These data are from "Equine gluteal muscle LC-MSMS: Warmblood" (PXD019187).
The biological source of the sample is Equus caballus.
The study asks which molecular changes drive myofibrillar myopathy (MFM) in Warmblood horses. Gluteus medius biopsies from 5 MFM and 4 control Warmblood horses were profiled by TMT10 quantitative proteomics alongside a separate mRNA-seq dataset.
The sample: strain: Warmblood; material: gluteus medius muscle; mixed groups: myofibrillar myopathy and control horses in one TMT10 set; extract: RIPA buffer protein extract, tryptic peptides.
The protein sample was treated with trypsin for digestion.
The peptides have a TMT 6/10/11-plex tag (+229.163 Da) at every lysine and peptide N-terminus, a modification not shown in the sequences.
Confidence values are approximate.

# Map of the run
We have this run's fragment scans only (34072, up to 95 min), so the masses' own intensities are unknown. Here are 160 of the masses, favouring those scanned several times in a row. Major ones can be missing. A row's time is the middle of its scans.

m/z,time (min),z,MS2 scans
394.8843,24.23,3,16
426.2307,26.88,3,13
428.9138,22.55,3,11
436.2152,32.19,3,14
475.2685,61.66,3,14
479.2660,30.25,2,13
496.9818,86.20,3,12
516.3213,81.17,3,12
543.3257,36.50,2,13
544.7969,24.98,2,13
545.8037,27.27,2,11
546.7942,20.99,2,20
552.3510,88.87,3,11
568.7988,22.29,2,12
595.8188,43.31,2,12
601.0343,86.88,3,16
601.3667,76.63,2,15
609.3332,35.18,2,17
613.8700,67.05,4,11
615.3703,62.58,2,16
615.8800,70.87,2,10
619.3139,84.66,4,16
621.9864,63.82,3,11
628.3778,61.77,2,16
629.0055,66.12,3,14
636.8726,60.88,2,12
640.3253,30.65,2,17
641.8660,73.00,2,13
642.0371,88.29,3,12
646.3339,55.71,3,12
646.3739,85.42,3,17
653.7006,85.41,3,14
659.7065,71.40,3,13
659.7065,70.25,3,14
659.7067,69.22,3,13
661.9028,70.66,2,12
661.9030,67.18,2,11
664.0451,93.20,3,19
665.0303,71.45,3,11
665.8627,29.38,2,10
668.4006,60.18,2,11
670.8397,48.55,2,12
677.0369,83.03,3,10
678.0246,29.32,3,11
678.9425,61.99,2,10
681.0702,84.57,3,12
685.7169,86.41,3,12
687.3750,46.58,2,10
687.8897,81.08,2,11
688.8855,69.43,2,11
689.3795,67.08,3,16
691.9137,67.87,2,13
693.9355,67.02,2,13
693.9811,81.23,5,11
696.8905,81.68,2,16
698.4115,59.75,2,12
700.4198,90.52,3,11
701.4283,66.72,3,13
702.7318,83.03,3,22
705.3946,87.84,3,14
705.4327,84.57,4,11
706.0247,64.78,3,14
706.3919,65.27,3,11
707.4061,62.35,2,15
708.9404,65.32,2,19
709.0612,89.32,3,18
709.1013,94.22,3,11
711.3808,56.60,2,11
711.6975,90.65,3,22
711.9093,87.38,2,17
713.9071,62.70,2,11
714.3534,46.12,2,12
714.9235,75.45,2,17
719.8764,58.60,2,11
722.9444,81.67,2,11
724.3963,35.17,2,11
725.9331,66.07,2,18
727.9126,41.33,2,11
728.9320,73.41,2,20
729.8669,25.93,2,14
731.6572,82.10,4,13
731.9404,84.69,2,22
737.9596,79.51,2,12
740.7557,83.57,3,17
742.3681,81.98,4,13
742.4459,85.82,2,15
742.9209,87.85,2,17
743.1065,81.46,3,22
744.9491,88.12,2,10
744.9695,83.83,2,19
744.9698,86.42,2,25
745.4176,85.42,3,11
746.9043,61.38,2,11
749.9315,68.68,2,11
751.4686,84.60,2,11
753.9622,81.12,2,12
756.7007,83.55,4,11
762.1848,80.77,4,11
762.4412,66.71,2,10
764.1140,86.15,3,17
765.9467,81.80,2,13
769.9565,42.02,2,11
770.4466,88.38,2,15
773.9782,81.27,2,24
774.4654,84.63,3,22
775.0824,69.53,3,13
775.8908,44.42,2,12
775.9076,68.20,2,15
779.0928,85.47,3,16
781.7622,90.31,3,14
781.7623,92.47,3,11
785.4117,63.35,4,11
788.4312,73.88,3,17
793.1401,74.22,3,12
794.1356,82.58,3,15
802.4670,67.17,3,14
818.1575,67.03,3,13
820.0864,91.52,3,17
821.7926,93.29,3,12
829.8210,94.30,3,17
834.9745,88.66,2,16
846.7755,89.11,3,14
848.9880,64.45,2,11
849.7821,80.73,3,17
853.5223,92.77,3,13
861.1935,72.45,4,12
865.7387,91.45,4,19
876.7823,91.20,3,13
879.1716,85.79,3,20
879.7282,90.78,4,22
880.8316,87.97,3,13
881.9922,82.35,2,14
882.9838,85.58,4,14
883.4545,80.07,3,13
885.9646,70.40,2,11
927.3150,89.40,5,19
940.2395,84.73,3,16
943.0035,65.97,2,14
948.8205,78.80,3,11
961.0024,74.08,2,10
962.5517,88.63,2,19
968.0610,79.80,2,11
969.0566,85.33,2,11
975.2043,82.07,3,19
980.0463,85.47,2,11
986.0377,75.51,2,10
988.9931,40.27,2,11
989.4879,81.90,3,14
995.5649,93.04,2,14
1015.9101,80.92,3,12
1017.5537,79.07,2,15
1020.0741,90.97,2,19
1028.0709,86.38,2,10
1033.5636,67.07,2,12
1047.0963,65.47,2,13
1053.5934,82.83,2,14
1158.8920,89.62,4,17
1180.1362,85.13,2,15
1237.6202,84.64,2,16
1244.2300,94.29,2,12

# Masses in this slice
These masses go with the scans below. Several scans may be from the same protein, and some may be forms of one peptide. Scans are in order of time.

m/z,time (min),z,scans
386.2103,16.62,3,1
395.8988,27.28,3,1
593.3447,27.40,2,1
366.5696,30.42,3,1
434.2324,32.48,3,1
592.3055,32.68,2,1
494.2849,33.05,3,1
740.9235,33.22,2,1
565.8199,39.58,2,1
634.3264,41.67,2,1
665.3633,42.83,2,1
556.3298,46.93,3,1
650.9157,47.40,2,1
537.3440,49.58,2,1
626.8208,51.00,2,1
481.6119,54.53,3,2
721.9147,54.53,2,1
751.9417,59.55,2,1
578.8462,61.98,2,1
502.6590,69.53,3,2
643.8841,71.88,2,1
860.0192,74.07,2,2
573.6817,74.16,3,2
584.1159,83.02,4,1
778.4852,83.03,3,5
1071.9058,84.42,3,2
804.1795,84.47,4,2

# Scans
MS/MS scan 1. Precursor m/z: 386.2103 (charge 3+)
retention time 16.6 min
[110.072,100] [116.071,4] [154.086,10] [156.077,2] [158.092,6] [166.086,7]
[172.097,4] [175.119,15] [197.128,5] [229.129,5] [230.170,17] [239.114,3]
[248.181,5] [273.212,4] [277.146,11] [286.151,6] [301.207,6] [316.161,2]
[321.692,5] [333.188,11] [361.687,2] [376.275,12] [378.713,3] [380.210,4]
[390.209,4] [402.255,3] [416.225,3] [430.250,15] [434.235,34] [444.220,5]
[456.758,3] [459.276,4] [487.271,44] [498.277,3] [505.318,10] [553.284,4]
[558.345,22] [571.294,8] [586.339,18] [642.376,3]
Leading candidate: AEGVHTSAR
How sure: 0.99
Peaks accounted for: {"immonium H": 110.072, "y1-NH3": 158.092, "y1": 175.119, "y2-NH3": 229.129, "cleaved tag": 230.170, "int HT": 239.114, "a1": 273.212, "y5-H2O^2": 277.146, "y5^2": 286.151, "b1": 301.207, "y3-NH3": 316.161, "y3": 333.188, "precursor-H2O^3": 380.210, "a2": 402.255, "y4-H2O": 416.225, "b2": 430.250, "y4": 434.235, "a3": 459.276, "b3": 487.271, "y5-H2O": 553.284, "a4": 558.345, "y5": 571.294, "b4": 586.339}

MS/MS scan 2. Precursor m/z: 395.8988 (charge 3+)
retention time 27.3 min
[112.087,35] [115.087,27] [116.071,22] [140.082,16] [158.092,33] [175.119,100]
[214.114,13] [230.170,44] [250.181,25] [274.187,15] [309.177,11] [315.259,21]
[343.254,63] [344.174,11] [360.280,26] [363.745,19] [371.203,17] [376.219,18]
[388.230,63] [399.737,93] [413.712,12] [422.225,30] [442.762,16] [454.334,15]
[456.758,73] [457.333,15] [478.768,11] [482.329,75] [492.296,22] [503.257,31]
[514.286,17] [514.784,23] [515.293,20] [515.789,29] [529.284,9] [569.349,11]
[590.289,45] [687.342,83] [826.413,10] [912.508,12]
Leading candidate: LRPSDNVR
How sure: 0.99
Peaks accounted for: {"immonium R-NH3": 112.087, "y1-NH3": 158.092, "y1": 175.119, "cleaved tag": 230.170, "b2^2": 250.181, "y2": 274.187, "a1": 315.259, "b1": 343.254, "y6^2": 344.174, "y3-NH3": 371.203, "y3": 388.230, "b5^2": 399.737, "y7-NH3^2": 413.712, "y7^2": 422.225, "b6^2": 456.758, "b2-NH3": 482.329, "y4": 503.257, "y5": 590.289, "y6": 687.342, "y7-NH3": 826.413, "b6": 912.508}

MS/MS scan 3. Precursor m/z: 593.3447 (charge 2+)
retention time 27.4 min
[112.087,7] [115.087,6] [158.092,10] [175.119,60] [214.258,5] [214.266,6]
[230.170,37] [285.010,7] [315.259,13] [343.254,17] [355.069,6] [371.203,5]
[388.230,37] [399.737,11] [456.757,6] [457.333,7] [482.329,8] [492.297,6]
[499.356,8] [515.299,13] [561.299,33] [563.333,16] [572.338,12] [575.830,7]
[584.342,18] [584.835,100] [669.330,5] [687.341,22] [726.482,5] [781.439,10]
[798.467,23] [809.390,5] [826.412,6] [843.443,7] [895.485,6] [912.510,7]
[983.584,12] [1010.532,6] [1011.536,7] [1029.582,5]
Same neutral mass as scan 2, in a different charge state and at about the same time. Recurring here: scan 2's b1, b5^2, b6, b6^2, y1, y3 and y6.
Leading candidate: LRPSDNVR
How sure: 0.99
Peaks accounted for: {"immonium R-NH3": 112.087, "y1-NH3": 158.092, "y1": 175.119, "cleaved tag": 230.170, "a1": 315.259, "b1": 343.254, "y3-NH3": 371.203, "y3": 388.230, "b5^2": 399.737, "b6^2": 456.757, "b2-NH3": 482.329, "b2": 499.356, "precursor-H2O^2": 584.342, "precursor-NH3^2": 584.835, "y6-H2O": 669.330, "y6": 687.341, "b5-NH3": 781.439, "b5": 798.467, "y7-NH3": 826.412, "y7": 843.443, "b6-NH3": 895.485, "b6": 912.510}

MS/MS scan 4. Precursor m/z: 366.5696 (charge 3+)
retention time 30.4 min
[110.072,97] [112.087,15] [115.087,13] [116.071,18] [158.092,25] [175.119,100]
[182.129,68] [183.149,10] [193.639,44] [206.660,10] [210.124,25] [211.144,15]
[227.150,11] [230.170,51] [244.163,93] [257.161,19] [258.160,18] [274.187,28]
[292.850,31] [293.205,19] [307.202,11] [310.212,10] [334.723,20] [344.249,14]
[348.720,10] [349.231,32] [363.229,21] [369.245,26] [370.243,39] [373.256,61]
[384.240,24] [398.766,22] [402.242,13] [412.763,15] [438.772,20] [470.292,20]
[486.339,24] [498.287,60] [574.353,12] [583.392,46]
Leading candidate: REPLVVR
How sure: 0.99
Peaks accounted for: {"immonium R-NH3": 112.087, "y1-NH3": 158.092, "y1": 175.119, "b1^2": 193.639, "cleaved tag": 230.170, "y2-NH3": 257.161, "b2^2": 258.160, "y2": 274.187, "int PLV": 310.212, "b4^2": 363.229, "y3": 373.256, "b5^2": 412.763, "y4": 486.339, "b2-NH3": 498.287, "y5": 583.392}

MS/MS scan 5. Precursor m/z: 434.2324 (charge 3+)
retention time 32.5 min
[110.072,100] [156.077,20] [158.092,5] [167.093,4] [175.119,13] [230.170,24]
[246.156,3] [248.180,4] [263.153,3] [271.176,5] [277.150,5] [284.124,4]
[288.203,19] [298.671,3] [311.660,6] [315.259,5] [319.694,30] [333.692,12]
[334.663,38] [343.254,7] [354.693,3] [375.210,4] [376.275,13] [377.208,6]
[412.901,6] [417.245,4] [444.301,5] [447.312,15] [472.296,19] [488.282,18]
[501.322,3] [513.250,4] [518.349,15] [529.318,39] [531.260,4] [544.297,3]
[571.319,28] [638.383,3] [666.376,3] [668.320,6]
Leading candidate: LEGHM(ox)AELR
How sure: 0.99
Peaks accounted for: {"immonium H": 110.072, "y1-NH3": 158.092, "y1": 175.119, "cleaved tag": 230.170, "y2-NH3": 271.176, "y2": 288.203, "a1": 315.259, "b4^2": 333.692, "b1": 343.254, "precursor-CH4SO^3": 412.901, "y3": 417.245, "a2": 444.301, "b2": 472.296, "y4": 488.282, "a3": 501.322, "b3": 529.318, "y5-CH4SO": 571.319, "a4": 638.383, "b4": 666.376}

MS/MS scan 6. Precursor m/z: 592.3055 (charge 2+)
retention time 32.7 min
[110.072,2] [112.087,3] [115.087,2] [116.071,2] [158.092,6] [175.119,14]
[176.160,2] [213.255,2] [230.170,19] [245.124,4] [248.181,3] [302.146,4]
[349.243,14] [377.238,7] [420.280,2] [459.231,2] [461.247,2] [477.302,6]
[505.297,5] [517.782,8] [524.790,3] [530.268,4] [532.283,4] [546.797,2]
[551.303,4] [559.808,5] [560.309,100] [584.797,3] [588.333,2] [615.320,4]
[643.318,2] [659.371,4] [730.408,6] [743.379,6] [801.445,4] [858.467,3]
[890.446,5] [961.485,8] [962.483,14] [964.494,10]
Leading candidate: FQM(ox)AAAGSR
How sure: 0.99
Peaks accounted for: {"immonium R-NH3": 112.087, "y1-NH3": 158.092, "y1": 175.119, "cleaved tag": 230.170, "y2-NH3": 245.124, "y3-NH3": 302.146, "a1": 349.243, "b1": 377.238, "y5": 461.247, "a2": 477.302, "b2": 505.297, "y6": 532.283, "precursor-CH4SO^2": 560.309, "b3-CH4SO": 588.333, "y7-CH4SO": 615.320, "b4-CH4SO": 659.371, "b5-CH4SO": 730.408, "y8-CH4SO": 743.379, "b6-CH4SO": 801.445, "b7-CH4SO": 858.467}

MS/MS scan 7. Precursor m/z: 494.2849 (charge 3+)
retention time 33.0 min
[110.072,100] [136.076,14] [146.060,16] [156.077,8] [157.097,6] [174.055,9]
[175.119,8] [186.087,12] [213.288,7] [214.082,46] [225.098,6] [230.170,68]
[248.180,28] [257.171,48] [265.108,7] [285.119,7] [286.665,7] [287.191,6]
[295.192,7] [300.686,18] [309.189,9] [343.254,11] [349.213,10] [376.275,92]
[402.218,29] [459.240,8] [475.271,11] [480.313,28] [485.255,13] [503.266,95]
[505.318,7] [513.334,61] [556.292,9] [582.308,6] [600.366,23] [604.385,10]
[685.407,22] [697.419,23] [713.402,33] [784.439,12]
Leading candidate: GDTPLAPSHK
How sure: 0.99
Peaks accounted for: {"immonium H": 110.072, "int SH": 225.098, "cleaved tag": 230.170, "y2^2": 257.171, "b1": 287.191, "y3^2": 300.686, "y4^2": 349.213, "y1": 376.275, "b2": 402.218, "a3": 475.271, "b3-H2O": 485.255, "b3": 503.266, "y2": 513.334, "b4-H2O": 582.308, "y3": 600.366, "a5": 685.407, "y4": 697.419, "b5": 713.402, "b6": 784.439}

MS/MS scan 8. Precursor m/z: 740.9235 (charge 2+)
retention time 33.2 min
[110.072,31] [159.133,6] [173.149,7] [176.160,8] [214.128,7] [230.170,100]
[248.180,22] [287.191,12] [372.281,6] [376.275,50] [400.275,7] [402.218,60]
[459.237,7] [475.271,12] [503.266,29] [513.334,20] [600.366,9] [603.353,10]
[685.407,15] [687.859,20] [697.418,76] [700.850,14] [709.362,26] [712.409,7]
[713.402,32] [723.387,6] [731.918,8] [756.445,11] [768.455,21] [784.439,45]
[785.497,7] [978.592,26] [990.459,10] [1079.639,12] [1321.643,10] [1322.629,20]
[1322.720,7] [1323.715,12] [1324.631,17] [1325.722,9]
The same neutral mass as scan 7, at another charge and at about the same time. The peaks in common include scan 7's b2, b3, b5, b6, y1, y2, y3 and y4.
Leading candidate: GDTPLAPSHK
How sure: 0.99
Peaks accounted for: {"immonium H": 110.072, "cleaved tag": 230.170, "b1": 287.191, "y1": 376.275, "b2": 402.218, "a3": 475.271, "b3": 503.266, "y2": 513.334, "y3": 600.366, "a5": 685.407, "y4": 697.418, "b5": 713.402, "precursor-H2O^2": 731.918, "a6": 756.445, "y5": 768.455, "b6": 784.439, "y7": 978.592, "y8": 1079.639}

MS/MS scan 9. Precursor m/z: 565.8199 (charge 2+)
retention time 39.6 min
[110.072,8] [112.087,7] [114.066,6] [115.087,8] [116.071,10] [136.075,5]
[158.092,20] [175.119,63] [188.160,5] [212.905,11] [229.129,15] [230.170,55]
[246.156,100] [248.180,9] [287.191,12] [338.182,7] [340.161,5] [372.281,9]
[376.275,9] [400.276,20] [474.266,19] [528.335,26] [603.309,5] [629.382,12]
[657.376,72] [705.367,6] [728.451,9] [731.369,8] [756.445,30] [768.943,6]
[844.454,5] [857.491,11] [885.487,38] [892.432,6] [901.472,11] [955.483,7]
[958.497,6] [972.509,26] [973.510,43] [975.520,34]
Leading candidate: GLQEVEAR
How sure: 0.99
Peaks accounted for: {"immonium R-NH3": 112.087, "y1-NH3": 158.092, "y1": 175.119, "y2-NH3": 229.129, "cleaved tag": 230.170, "y2": 246.156, "b1": 287.191, "a2": 372.281, "b2": 400.276, "y4": 474.266, "b3": 528.335, "y5": 603.309, "a4": 629.382, "b4": 657.376, "a5": 728.451, "y6": 731.369, "b5": 756.445, "y7": 844.454, "a6": 857.491, "b6": 885.487}

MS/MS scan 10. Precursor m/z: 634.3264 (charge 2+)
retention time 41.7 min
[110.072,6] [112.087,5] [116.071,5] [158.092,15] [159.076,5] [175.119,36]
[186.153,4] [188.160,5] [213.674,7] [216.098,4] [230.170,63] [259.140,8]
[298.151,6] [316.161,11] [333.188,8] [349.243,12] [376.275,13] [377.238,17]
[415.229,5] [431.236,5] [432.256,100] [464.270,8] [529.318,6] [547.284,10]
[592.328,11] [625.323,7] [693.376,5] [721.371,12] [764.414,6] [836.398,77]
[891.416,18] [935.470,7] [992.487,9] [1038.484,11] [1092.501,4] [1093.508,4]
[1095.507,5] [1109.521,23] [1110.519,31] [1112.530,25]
Leading candidate: FSQEDVGTR
How sure: 0.99
Peaks accounted for: {"immonium R-NH3": 112.087, "y1-NH3": 158.092, "int GT": 159.076, "y1": 175.119, "int SQ": 216.098, "cleaved tag": 230.170, "y2-NH3": 259.140, "y3-NH3": 316.161, "y3": 333.188, "a1": 349.243, "b1": 377.238, "y4-NH3": 415.229, "y4": 432.256, "b2": 464.270, "y5": 547.284, "b3": 592.328, "precursor-H2O^2": 625.323, "a4": 693.376, "b4": 721.371, "b5": 836.398, "y8": 891.416, "b6": 935.470, "b7": 992.487}

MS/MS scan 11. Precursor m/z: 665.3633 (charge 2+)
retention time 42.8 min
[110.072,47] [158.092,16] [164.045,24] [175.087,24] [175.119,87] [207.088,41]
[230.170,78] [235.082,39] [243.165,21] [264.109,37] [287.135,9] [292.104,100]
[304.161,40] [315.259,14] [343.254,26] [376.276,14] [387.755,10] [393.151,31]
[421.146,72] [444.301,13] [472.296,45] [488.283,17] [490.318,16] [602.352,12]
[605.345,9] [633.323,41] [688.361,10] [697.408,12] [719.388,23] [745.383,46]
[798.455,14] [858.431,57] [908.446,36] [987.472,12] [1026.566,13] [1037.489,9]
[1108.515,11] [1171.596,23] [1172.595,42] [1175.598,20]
Leading candidate: LEPQTVEER
How sure: 0.99
Peaks accounted for: {"y1-NH3": 158.092, "y1": 175.119, "cleaved tag": 230.170, "y2-NH3": 287.135, "y2": 304.161, "a1": 315.259, "b1": 343.254, "a2": 444.301, "b2": 472.296, "y5": 633.323, "b4": 697.408, "b5": 798.455, "y7": 858.431, "y8": 987.472, "b7": 1026.566}

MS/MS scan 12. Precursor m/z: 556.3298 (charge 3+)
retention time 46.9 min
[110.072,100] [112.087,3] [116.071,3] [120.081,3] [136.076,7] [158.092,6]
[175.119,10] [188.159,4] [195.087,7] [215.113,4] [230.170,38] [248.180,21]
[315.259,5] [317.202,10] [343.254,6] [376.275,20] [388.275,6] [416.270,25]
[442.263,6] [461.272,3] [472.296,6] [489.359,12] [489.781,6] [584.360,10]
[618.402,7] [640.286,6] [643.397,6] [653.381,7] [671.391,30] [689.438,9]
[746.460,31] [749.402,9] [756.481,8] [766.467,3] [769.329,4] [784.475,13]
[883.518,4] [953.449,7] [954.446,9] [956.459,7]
Leading candidate: SVPASLHGAELK
How sure: 0.99
Peaks accounted for: {"immonium H": 110.072, "int HG": 195.087, "cleaved tag": 230.170, "b1": 317.202, "y1": 376.275, "a2": 388.275, "b2": 416.270, "y6^2": 442.263, "b7^2": 461.272, "y2": 489.359, "b8^2": 489.781, "b4": 584.360, "y3": 618.402, "a5": 643.397, "b5-H2O": 653.381, "b5": 671.391, "y4": 689.438, "y5": 746.460, "a6": 756.481, "b6-H2O": 766.467, "b6": 784.475, "y6": 883.518}

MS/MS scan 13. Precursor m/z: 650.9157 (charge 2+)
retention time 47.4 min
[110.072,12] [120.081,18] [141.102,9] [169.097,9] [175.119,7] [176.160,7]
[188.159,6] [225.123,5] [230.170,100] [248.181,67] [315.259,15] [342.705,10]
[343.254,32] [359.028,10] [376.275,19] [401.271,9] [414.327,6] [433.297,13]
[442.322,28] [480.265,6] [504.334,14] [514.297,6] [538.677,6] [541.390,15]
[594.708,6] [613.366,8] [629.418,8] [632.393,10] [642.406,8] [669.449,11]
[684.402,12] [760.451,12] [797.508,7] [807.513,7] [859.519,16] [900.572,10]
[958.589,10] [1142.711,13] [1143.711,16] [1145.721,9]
Leading candidate: LVVQQAGK
How sure: 0.99
Peaks accounted for: {"cleaved tag": 230.170, "a1": 315.259, "b1": 343.254, "y1": 376.275, "a2": 414.327, "y2": 433.297, "b2": 442.322, "y3": 504.334, "b3": 541.390, "y4": 632.393, "precursor-NH3^2": 642.406, "b4": 669.449, "y5": 760.451, "b5": 797.508, "y6": 859.519, "y7": 958.589}

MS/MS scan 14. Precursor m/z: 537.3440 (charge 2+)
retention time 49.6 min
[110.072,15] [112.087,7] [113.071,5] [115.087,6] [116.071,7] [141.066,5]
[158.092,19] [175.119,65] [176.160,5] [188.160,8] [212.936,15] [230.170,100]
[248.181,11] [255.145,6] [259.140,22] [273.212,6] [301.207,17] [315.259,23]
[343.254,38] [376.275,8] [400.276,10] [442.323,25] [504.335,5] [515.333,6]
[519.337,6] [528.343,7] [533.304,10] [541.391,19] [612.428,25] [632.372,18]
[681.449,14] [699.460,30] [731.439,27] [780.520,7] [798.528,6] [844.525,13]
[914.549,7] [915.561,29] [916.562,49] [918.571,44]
Leading candidate: LVVASVTR
How sure: 0.99
Peaks accounted for: {"immonium R-NH3": 112.087, "y1-NH3": 158.092, "y1": 175.119, "cleaved tag": 230.170, "y2-NH3": 259.140, "a1": 315.259, "b1": 343.254, "b2": 442.323, "precursor-H2O^2": 528.343, "y5": 533.304, "b3": 541.391, "b4": 612.428, "y6": 632.372, "b5-H2O": 681.449, "b5": 699.460, "y7": 731.439, "b6-H2O": 780.520, "b6": 798.528}

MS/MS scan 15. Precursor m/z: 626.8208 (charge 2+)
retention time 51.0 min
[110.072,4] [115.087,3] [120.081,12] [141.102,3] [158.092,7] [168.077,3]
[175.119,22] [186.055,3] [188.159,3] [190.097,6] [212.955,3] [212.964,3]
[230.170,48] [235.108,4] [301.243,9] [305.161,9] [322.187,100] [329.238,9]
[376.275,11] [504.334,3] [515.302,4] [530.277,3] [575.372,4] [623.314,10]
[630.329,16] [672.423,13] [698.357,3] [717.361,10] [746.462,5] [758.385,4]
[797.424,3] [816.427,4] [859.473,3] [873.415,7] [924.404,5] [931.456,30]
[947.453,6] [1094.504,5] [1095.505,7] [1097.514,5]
Leading candidate: VGEDSVDFR
How sure: 0.99
Peaks accounted for: {"immonium F": 120.081, "y1-NH3": 158.092, "y1": 175.119, "cleaved tag": 230.170, "a1": 301.243, "y2-NH3": 305.161, "y2": 322.187, "b1": 329.238, "b3": 515.302, "y5": 623.314, "b4": 630.329, "b5": 717.361, "b6": 816.427, "y8": 924.404, "b7": 931.456}

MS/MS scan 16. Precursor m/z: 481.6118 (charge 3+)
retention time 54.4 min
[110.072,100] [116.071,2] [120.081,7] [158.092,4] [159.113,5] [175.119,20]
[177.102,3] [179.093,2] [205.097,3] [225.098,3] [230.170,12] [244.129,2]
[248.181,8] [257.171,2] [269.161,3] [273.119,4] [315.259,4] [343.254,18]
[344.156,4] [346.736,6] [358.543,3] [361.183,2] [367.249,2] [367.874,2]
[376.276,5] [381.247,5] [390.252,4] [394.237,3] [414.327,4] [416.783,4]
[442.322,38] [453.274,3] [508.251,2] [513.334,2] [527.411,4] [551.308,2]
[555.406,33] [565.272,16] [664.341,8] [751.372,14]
Leading candidate: LVIHSVGFADR
How sure: 0.99
Peaks accounted for: {"immonium H": 110.072, "immonium F": 120.081, "y1-NH3": 158.092, "y1": 175.119, "int GF-CO": 177.102, "int GF": 205.097, "int HS": 225.098, "cleaved tag": 230.170, "int SVG": 244.129, "y2-NH3": 273.119, "a1": 315.259, "b1": 343.254, "y3-NH3": 344.156, "b4^2": 346.736, "y3": 361.183, "b5-H2O^2": 381.247, "b5^2": 390.252, "a2": 414.327, "b2": 442.322, "y4": 508.251, "a3": 527.411, "b3": 555.406, "y5": 565.272, "y6": 664.341, "y7": 751.372}

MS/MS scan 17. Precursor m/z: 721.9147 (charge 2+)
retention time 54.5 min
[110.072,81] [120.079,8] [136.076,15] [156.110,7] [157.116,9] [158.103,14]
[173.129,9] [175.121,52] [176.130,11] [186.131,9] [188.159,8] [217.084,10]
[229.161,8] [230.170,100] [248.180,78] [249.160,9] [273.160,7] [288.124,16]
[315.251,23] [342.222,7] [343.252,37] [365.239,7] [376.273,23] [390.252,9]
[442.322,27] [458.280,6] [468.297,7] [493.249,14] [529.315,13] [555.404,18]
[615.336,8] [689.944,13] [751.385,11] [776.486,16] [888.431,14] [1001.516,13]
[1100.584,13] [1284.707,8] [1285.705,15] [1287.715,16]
The same neutral mass as scan 16, in a different charge state and at about the same time. Shared peaks include scan 16's b1, b2, b3, b5^2 and y1.
Leading candidate: LVIHSVGFADR
How sure: 0.99
Peaks accounted for: {"immonium H": 110.072, "immonium F": 120.079, "y1": 175.121, "cleaved tag": 230.170, "b1": 343.252, "b5^2": 390.252, "b2": 442.322, "b7^2": 468.297, "b3": 555.404, "y8": 888.431, "y9": 1001.516, "y10": 1100.584}

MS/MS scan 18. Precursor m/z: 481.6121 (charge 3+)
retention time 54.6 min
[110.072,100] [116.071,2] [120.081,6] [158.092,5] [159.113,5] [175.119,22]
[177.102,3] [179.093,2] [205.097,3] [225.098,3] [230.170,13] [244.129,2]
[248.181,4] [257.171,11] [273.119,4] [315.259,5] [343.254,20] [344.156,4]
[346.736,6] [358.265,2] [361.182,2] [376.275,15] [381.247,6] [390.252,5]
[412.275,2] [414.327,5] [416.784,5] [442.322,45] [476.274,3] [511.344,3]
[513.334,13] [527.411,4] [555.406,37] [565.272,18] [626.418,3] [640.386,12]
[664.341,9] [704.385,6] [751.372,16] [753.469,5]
The same neutral mass as scan 17, at another charge and at about the same time. Recurring here: scan 17's b1, b2, b3, b5^2 and y1.
Leading candidate: LVIHSVGFADR
How sure: 0.99
Peaks accounted for: {"immonium H": 110.072, "immonium F": 120.081, "y1-NH3": 158.092, "y1": 175.119, "int GF-CO": 177.102, "int GF": 205.097, "int HS": 225.098, "cleaved tag": 230.170, "int SVG": 244.129, "y2-NH3": 273.119, "a1": 315.259, "b1": 343.254, "y3-NH3": 344.156, "b4^2": 346.736, "y3": 361.182, "b5-H2O^2": 381.247, "b5^2": 390.252, "a2": 414.327, "b2": 442.322, "a3": 527.411, "b3": 555.406, "y5": 565.272, "y6": 664.341, "y7": 751.372}

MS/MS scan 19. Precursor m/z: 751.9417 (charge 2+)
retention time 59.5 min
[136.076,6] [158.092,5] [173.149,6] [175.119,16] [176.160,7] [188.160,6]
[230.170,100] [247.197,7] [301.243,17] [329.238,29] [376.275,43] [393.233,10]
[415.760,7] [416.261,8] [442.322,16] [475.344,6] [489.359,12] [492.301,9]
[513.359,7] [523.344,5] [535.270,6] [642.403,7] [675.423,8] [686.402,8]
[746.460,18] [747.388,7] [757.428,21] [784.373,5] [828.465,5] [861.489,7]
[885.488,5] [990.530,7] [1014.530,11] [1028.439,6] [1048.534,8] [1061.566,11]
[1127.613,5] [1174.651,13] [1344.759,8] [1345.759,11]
Leading candidate: VLAEDAGEIK
How sure: 0.99
Peaks accounted for: {"cleaved tag": 230.170, "a1": 301.243, "b1": 329.238, "y1": 376.275, "b2": 442.322, "y2": 489.359, "b3": 513.359, "b4": 642.403, "y4": 675.423, "y5": 746.460, "b5": 757.428, "b6": 828.465, "y6": 861.489, "b7": 885.488, "y7": 990.530, "b8": 1014.530, "y8": 1061.566, "b9": 1127.613, "y9": 1174.651}

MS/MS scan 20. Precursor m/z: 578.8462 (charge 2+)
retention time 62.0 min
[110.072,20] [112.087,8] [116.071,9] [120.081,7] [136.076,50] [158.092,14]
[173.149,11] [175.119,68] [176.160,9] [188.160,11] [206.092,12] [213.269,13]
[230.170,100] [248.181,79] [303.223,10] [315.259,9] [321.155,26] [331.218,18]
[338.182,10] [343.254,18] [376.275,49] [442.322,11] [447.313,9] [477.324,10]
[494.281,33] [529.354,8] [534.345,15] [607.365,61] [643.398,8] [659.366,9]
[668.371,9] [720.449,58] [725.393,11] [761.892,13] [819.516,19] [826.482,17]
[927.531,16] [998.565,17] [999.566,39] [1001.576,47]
Leading candidate: TYILVYR
How sure: 0.99
Peaks accounted for: {"immonium R-NH3": 112.087, "immonium Y": 136.076, "y1-NH3": 158.092, "y1": 175.119, "cleaved tag": 230.170, "a1": 303.223, "y2-NH3": 321.155, "b1": 331.218, "y2": 338.182, "b2": 494.281, "b3": 607.365, "b4": 720.449, "b5": 819.516, "y6": 826.482}

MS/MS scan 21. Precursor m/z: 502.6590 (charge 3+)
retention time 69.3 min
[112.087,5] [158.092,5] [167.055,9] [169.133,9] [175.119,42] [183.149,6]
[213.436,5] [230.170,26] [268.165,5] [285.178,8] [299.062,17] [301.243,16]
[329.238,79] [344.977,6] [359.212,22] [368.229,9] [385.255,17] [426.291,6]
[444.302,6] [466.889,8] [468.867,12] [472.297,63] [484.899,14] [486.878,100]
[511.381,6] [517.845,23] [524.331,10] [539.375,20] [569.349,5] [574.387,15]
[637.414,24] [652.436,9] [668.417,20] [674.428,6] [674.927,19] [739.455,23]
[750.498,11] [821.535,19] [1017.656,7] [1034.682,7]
Leading candidate: ELPVAILRPLR
How sure: 0.99
Peaks accounted for: {"immonium R-NH3": 112.087, "y1-NH3": 158.092, "y1": 175.119, "cleaved tag": 230.170, "int PVA": 268.165, "b1": 359.212, "y3-NH3": 368.229, "y3": 385.255, "a2": 444.302, "b2": 472.297, "y9^2": 517.845, "y4-NH3": 524.331, "b3": 569.349, "y10^2": 574.387, "y5-NH3": 637.414, "b4": 668.417, "b5": 739.455, "y6-NH3": 750.498, "y7-NH3": 821.535, "y9-NH3": 1017.656, "y9": 1034.682}

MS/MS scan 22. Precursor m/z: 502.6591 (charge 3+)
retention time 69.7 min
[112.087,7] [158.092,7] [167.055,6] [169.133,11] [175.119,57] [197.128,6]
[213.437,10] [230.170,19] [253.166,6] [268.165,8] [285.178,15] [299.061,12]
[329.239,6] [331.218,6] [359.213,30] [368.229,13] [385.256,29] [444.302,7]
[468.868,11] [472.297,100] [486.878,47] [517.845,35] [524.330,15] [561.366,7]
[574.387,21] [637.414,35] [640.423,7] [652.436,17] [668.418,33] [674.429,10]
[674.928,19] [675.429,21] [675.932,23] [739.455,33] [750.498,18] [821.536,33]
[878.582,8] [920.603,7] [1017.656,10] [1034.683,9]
The same precursor as scan 21 and at about the same time. Recurring here: that scan's b2, b4, b5, y1, y3, y9, y9^2 and y10^2.
Leading candidate: ELPVAILRPLR
How sure: 0.99
Peaks accounted for: {"immonium R-NH3": 112.087, "y1-NH3": 158.092, "int PV-CO": 169.133, "y1": 175.119, "int PV": 197.128, "cleaved tag": 230.170, "int PVA": 268.165, "a1": 331.218, "b1": 359.213, "y3-NH3": 368.229, "y3": 385.256, "a2": 444.302, "b2": 472.297, "y9^2": 517.845, "y4-NH3": 524.330, "b8^2": 561.366, "y10^2": 574.387, "y5-NH3": 637.414, "a4": 640.423, "b4": 668.418, "b5": 739.455, "y6-NH3": 750.498, "y7-NH3": 821.536, "y8-NH3": 920.603, "y9-NH3": 1017.656, "y9": 1034.683}

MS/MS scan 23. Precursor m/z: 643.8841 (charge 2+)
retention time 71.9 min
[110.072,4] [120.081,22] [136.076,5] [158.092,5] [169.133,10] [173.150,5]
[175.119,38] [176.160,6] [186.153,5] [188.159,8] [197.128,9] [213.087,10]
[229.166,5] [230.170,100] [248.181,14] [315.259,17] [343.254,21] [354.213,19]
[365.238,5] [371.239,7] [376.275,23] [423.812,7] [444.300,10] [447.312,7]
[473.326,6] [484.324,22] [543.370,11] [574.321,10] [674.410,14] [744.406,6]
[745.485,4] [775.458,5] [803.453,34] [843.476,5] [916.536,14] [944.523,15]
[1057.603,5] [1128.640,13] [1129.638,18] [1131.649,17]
Leading candidate: LTVMELPVR
How sure: 0.99
Peaks accounted for: {"y1-NH3": 158.092, "int PV-CO": 169.133, "y1": 175.119, "int PV": 197.128, "cleaved tag": 230.170, "a1": 315.259, "b1": 343.254, "y3-NH3": 354.213, "y3": 371.239, "b2": 444.300, "y4": 484.324, "b3": 543.370, "b4": 674.410, "y6": 744.406, "a5": 775.458, "b5": 803.453, "y7": 843.476, "b6": 916.536, "y8": 944.523}

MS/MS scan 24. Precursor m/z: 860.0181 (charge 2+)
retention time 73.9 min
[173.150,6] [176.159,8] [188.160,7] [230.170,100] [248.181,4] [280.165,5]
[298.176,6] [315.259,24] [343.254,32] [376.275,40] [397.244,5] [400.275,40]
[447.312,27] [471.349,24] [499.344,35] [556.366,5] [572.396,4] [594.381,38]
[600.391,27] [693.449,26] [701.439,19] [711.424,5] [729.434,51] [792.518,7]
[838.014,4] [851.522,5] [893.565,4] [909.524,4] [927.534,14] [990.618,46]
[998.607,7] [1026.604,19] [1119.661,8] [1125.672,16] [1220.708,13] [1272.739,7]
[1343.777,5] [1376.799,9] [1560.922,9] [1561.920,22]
Leading candidate: LGVTEPTVVFAK
How sure: 0.99
Peaks accounted for: {"cleaved tag": 230.170, "int PTV-H2O": 280.165, "int PTV": 298.176, "a1": 315.259, "b1": 343.254, "y1": 376.275, "int PTVV": 397.244, "b2": 400.275, "y2": 447.312, "a3": 471.349, "b3": 499.344, "a4": 572.396, "y3": 594.381, "b4": 600.391, "y4": 693.449, "a5": 701.439, "b5-H2O": 711.424, "b5": 729.434, "y5": 792.518, "y6": 893.565, "b7-H2O": 909.524, "b7": 927.534, "y7": 990.618, "a8": 998.607, "b8": 1026.604, "y8": 1119.661, "b9": 1125.672, "y9": 1220.708, "b10": 1272.739, "b11": 1343.777, "y11": 1376.799}

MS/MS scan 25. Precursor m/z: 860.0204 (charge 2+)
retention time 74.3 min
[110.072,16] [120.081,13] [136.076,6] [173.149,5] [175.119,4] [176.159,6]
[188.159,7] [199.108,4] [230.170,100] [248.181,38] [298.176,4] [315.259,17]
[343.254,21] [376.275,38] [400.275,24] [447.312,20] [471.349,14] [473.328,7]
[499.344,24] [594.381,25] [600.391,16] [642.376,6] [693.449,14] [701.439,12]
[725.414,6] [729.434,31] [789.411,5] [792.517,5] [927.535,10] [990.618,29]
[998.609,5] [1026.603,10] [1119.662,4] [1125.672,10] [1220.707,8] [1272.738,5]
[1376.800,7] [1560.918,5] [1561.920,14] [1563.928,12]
The same precursor as scan 24 and at about the same time. Recurring here: scan 24's y2, y3, y4, y5, y7, y8, y9 and y11.
Leading candidate: LGVTEPTVVFAK
How sure: 0.99
Peaks accounted for: {"immonium F": 120.081, "int PT": 199.108, "cleaved tag": 230.170, "int PTV": 298.176, "a1": 315.259, "b1": 343.254, "y1": 376.275, "b2": 400.275, "y2": 447.312, "a3": 471.349, "b3": 499.344, "y3": 594.381, "b4": 600.391, "y4": 693.449, "a5": 701.439, "b5": 729.434, "y5": 792.517, "b7": 927.535, "y7": 990.618, "a8": 998.609, "b8": 1026.603, "y8": 1119.662, "b9": 1125.672, "y9": 1220.707, "b10": 1272.738, "y11": 1376.800}

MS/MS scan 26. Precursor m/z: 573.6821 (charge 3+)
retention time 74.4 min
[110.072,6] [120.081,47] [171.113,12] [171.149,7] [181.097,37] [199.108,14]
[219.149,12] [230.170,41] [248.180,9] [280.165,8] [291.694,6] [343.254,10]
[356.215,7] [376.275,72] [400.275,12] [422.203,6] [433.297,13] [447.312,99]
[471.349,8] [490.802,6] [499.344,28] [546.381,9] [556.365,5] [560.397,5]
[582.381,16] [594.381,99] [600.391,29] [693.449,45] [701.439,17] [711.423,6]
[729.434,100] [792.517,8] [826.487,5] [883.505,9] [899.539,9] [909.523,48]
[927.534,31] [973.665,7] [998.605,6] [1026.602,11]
Same neutral mass as scan 25, at another charge and at about the same time. Shared peaks include that scan's b5, b7, b8, y1, y2, y3, y4 and y5.
Leading candidate: LGVTEPTVVFAK
How sure: 0.99
Peaks accounted for: {"immonium F": 120.081, "int PT-CO": 171.113, "int PT-H2O": 181.097, "int PT": 199.108, "cleaved tag": 230.170, "b1": 343.254, "y1": 376.275, "b2": 400.275, "y2": 447.312, "a3": 471.349, "b3": 499.344, "b4-H2O": 582.381, "y3": 594.381, "b4": 600.391, "y4": 693.449, "a5": 701.439, "b5-H2O": 711.423, "b5": 729.434, "y5": 792.517, "b6": 826.487, "a7": 899.539, "b7-H2O": 909.523, "b7": 927.534, "a8": 998.605, "b8": 1026.602}

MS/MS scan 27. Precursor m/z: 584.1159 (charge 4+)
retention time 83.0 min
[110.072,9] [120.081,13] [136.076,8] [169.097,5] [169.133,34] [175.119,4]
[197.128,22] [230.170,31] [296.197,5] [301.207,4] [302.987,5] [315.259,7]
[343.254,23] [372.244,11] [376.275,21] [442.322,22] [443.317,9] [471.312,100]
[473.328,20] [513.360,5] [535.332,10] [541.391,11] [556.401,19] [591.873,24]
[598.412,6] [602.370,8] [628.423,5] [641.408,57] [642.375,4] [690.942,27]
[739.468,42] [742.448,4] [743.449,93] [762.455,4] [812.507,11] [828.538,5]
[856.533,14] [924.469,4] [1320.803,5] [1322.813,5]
Leading candidate: LVVSDIPVVLTRPLEPK
How sure: 0.99
Peaks accounted for: {"int PV-CO": 169.133, "int PV": 197.128, "cleaved tag": 230.170, "int PVV": 296.197, "a1": 315.259, "b1": 343.254, "y1": 376.275, "b2": 442.322, "y2": 473.328, "y7^2": 535.332, "b3": 541.391, "y8^2": 591.873, "y3": 602.370, "b4": 628.423, "y9^2": 641.408, "y10^2": 690.942, "y11^2": 739.468, "b5": 743.449, "y5": 812.507, "a6": 828.538, "b6": 856.533}

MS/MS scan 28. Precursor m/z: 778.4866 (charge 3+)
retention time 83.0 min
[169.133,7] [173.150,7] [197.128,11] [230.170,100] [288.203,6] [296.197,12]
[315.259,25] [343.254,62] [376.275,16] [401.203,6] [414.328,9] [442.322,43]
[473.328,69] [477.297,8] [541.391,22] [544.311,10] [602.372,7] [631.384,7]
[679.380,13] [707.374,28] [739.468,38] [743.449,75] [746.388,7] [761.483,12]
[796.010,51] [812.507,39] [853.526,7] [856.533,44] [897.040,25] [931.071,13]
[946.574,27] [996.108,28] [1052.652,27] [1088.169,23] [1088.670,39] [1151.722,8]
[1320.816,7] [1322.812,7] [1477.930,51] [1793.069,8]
The same neutral mass as scan 27, in a different charge state and at about the same time. Recurring here: that scan's b3, b5, b6, y1, y2, y3, y5 and y11^2.
Leading candidate: LVVSDIPVVLTRPLEPK
How sure: 0.99
Peaks accounted for: {"int PV-CO": 169.133, "int PV": 197.128, "cleaved tag": 230.170, "int PVV": 296.197, "a1": 315.259, "b1": 343.254, "y1": 376.275, "int VVSD": 401.203, "a2": 414.328, "b2": 442.322, "y2": 473.328, "b3": 541.391, "y3": 602.372, "y15^3": 631.384, "y11^2": 739.468, "b5": 743.449, "b12^2": 761.483, "y12^2": 796.010, "y5": 812.507, "y13^2": 853.526, "b6": 856.533, "y14^2": 897.040, "b15^2": 931.071, "y15^2": 946.574, "y16^2": 996.108, "b8": 1052.652, "b9": 1151.722, "y11": 1477.930, "y14": 1793.069}

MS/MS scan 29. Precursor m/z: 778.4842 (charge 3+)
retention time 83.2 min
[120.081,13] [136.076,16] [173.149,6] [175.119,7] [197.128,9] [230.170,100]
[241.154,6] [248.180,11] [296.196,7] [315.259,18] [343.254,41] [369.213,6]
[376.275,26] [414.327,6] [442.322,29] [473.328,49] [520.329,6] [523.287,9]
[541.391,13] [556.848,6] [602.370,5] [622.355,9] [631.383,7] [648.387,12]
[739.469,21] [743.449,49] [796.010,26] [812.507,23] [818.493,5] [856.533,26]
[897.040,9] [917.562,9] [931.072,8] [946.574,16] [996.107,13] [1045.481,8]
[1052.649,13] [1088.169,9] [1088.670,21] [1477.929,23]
Same neutral mass as scan 27, in a different charge state and at about the same time. The peaks in common include scan 27's b3, b5, b6, y1, y2, y3, y5 and y11^2.
Leading candidate: LVVSDIPVVLTRPLEPK
How sure: 0.99
Peaks accounted for: {"int PV": 197.128, "cleaved tag": 230.170, "int PVV": 296.196, "a1": 315.259, "b1": 343.254, "y1": 376.275, "a2": 414.327, "b2": 442.322, "y2": 473.328, "b3": 541.391, "y3": 602.370, "y15^3": 631.383, "y11^2": 739.469, "b5": 743.449, "y12^2": 796.010, "y5": 812.507, "b6": 856.533, "y14^2": 897.040, "b15^2": 931.072, "y15^2": 946.574, "y16^2": 996.107, "b8": 1052.649, "y11": 1477.929}

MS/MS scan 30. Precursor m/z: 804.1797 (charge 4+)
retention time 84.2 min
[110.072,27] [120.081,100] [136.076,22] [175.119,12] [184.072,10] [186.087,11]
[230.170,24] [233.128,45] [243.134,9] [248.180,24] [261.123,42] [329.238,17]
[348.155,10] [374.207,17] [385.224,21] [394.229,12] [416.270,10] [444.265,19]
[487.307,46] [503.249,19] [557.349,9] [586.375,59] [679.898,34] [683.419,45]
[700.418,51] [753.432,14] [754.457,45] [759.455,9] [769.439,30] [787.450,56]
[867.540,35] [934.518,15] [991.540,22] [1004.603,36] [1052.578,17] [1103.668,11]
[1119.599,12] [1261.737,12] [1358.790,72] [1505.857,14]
Leading candidate: VSAVNSFGQSPYLEFPGTVHLAPQLAVR
How sure: 0.99
Peaks accounted for: {"immonium H": 110.072, "immonium F": 120.081, "immonium Y": 136.076, "y1": 175.119, "int GQ": 186.087, "cleaved tag": 230.170, "int PY-CO": 233.128, "int LE": 243.134, "int PY": 261.123, "b1": 329.238, "int SPY": 348.155, "int PYL": 374.207, "b2": 416.270, "b3": 487.307, "int PYLE": 503.249, "b4": 586.375, "y13^2": 679.898, "y6": 683.419, "b5": 700.418, "y14^2": 753.432, "y7": 754.457, "a6": 759.455, "b6-H2O": 769.439, "b6": 787.450, "y8": 867.540, "b7": 934.518, "b8": 991.540, "y9": 1004.603, "y10": 1103.668, "b9": 1119.599, "y12": 1261.737, "y13": 1358.790, "y14": 1505.857}

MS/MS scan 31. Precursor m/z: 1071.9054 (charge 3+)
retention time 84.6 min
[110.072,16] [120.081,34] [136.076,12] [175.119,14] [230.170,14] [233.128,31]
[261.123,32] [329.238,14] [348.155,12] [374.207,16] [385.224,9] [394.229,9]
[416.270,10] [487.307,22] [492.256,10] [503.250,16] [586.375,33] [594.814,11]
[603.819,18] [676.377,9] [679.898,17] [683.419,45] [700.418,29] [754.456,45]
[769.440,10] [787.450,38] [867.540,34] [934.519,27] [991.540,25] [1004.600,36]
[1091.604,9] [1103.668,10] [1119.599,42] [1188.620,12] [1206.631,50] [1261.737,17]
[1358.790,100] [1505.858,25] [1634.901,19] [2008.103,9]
Same neutral mass as scan 30, at another charge and at about the same time. The peaks in common include scan 30's y7, y8, y9, y10, y12, y13, y13^2 and y14.
Leading candidate: VSAVNSFGQSPYLEFPGTVHLAPQLAVR
How sure: 0.99
Peaks accounted for: {"immonium H": 110.072, "immonium F": 120.081, "immonium Y": 136.076, "y1": 175.119, "cleaved tag": 230.170, "int PY-CO": 233.128, "int PY": 261.123, "b1": 329.238, "int SPY": 348.155, "int PYL": 374.207, "b2": 416.270, "b3": 487.307, "int PGTVH": 492.256, "int PYLE": 503.250, "b4": 586.375, "y13^2": 679.898, "y6": 683.419, "b5": 700.418, "y7": 754.456, "b6-H2O": 769.440, "b6": 787.450, "y8": 867.540, "b7": 934.519, "b8": 991.540, "y9": 1004.600, "a9": 1091.604, "y10": 1103.668, "b9": 1119.599, "b10-H2O": 1188.620, "b10": 1206.631, "y12": 1261.737, "y13": 1358.790, "y14": 1505.858, "y15": 1634.901, "y18": 2008.103}

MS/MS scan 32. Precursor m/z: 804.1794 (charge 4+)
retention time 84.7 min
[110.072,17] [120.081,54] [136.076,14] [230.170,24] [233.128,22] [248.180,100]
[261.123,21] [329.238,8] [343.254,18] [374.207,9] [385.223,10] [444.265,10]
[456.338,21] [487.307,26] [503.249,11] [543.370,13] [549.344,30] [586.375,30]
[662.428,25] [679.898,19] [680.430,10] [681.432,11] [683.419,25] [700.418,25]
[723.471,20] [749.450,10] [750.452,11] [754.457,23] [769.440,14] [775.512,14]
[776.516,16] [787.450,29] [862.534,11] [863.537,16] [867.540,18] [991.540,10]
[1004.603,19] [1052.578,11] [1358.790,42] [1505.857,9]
The same precursor as scan 30 and at about the same time. Recurring here: scan 30's b8, y6, y7, y8, y9, y13, y13^2 and y14.
Leading candidate: VSAVNSFGQSPYLEFPGTVHLAPQLAVR
How sure: 0.90
Peaks accounted for: {"immonium H": 110.072, "immonium F": 120.081, "immonium Y": 136.076, "cleaved tag": 230.170, "int PY-CO": 233.128, "int PY": 261.123, "b1": 329.238, "int PYL": 374.207, "b3": 487.307, "int PYLE": 503.249, "b4": 586.375, "y13^2": 679.898, "y6": 683.419, "b5": 700.418, "y7": 754.457, "b6-H2O": 769.440, "b6": 787.450, "y8": 867.540, "b8": 991.540, "y9": 1004.603, "y13": 1358.790, "y14": 1505.857}

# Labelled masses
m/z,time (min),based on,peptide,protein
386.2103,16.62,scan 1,AEGVHTSAR,OBSCN
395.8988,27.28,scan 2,LRPSDNVR,OBSCN
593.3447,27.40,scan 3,LRPSDNVR,OBSCN
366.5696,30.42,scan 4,REPLVVR,OBSCN
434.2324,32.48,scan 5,LEGHM(ox)AELR,OBSCN
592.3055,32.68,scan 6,FQM(ox)AAAGSR,OBSCN
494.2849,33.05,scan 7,GDTPLAPSHK,OBSCN
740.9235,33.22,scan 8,GDTPLAPSHK,OBSCN
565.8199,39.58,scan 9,GLQEVEAR,OBSCN
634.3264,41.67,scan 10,FSQEDVGTR,OBSCN
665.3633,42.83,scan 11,LEPQTVEER,OBSCN
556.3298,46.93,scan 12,SVPASLHGAELK,OBSCN
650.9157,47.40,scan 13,LVVQQAGK,OBSCN
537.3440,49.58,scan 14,LVVASVTR,OBSCN
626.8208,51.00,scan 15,VGEDSVDFR,OBSCN
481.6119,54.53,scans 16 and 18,LVIHSVGFADR,OBSCN
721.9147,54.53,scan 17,LVIHSVGFADR,OBSCN
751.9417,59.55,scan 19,VLAEDAGEIK,OBSCN
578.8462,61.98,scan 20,TYILVYR,OBSCN
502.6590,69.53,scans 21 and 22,ELPVAILRPLR,OBSCN
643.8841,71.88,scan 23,LTVMELPVR,OBSCN
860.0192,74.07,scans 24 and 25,LGVTEPTVVFAK,OBSCN
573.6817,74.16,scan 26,LGVTEPTVVFAK,OBSCN
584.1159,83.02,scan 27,LVVSDIPVVLTRPLEPK,OBSCN
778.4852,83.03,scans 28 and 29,LVVSDIPVVLTRPLEPK,OBSCN
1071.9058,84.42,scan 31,VSAVNSFGQSPYLEFPGTVHLAPQLAVR,OBSCN
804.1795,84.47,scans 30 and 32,VSAVNSFGQSPYLEFPGTVHLAPQLAVR,OBSCN

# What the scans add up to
- Scans 1, 2, 3, 4, 5, 6, 7, 8, 9, 10, 11, 12, 13, 14, 15, 16, 17, 18, 19, 20, 21, 22, 23, 24, 25, 26, 27, 28, 29, 30, 31 and 32: 21 peptides of Obscurin (OBSCN, A0A9L0SKN7). These scans cover residues 587-614, 670-681, 841-849, 852-859, 869-877, 944-951, 1430-1441, 1908-1914, 2037-2045, 2177-2185, 2227-2237, 2265-2272, 2333-2350, 2477-2484, 2491-2497, 2499-2508, 2524-2534, 2699-2715, 2741-2750 and 2755-2763 of its 8981 residues.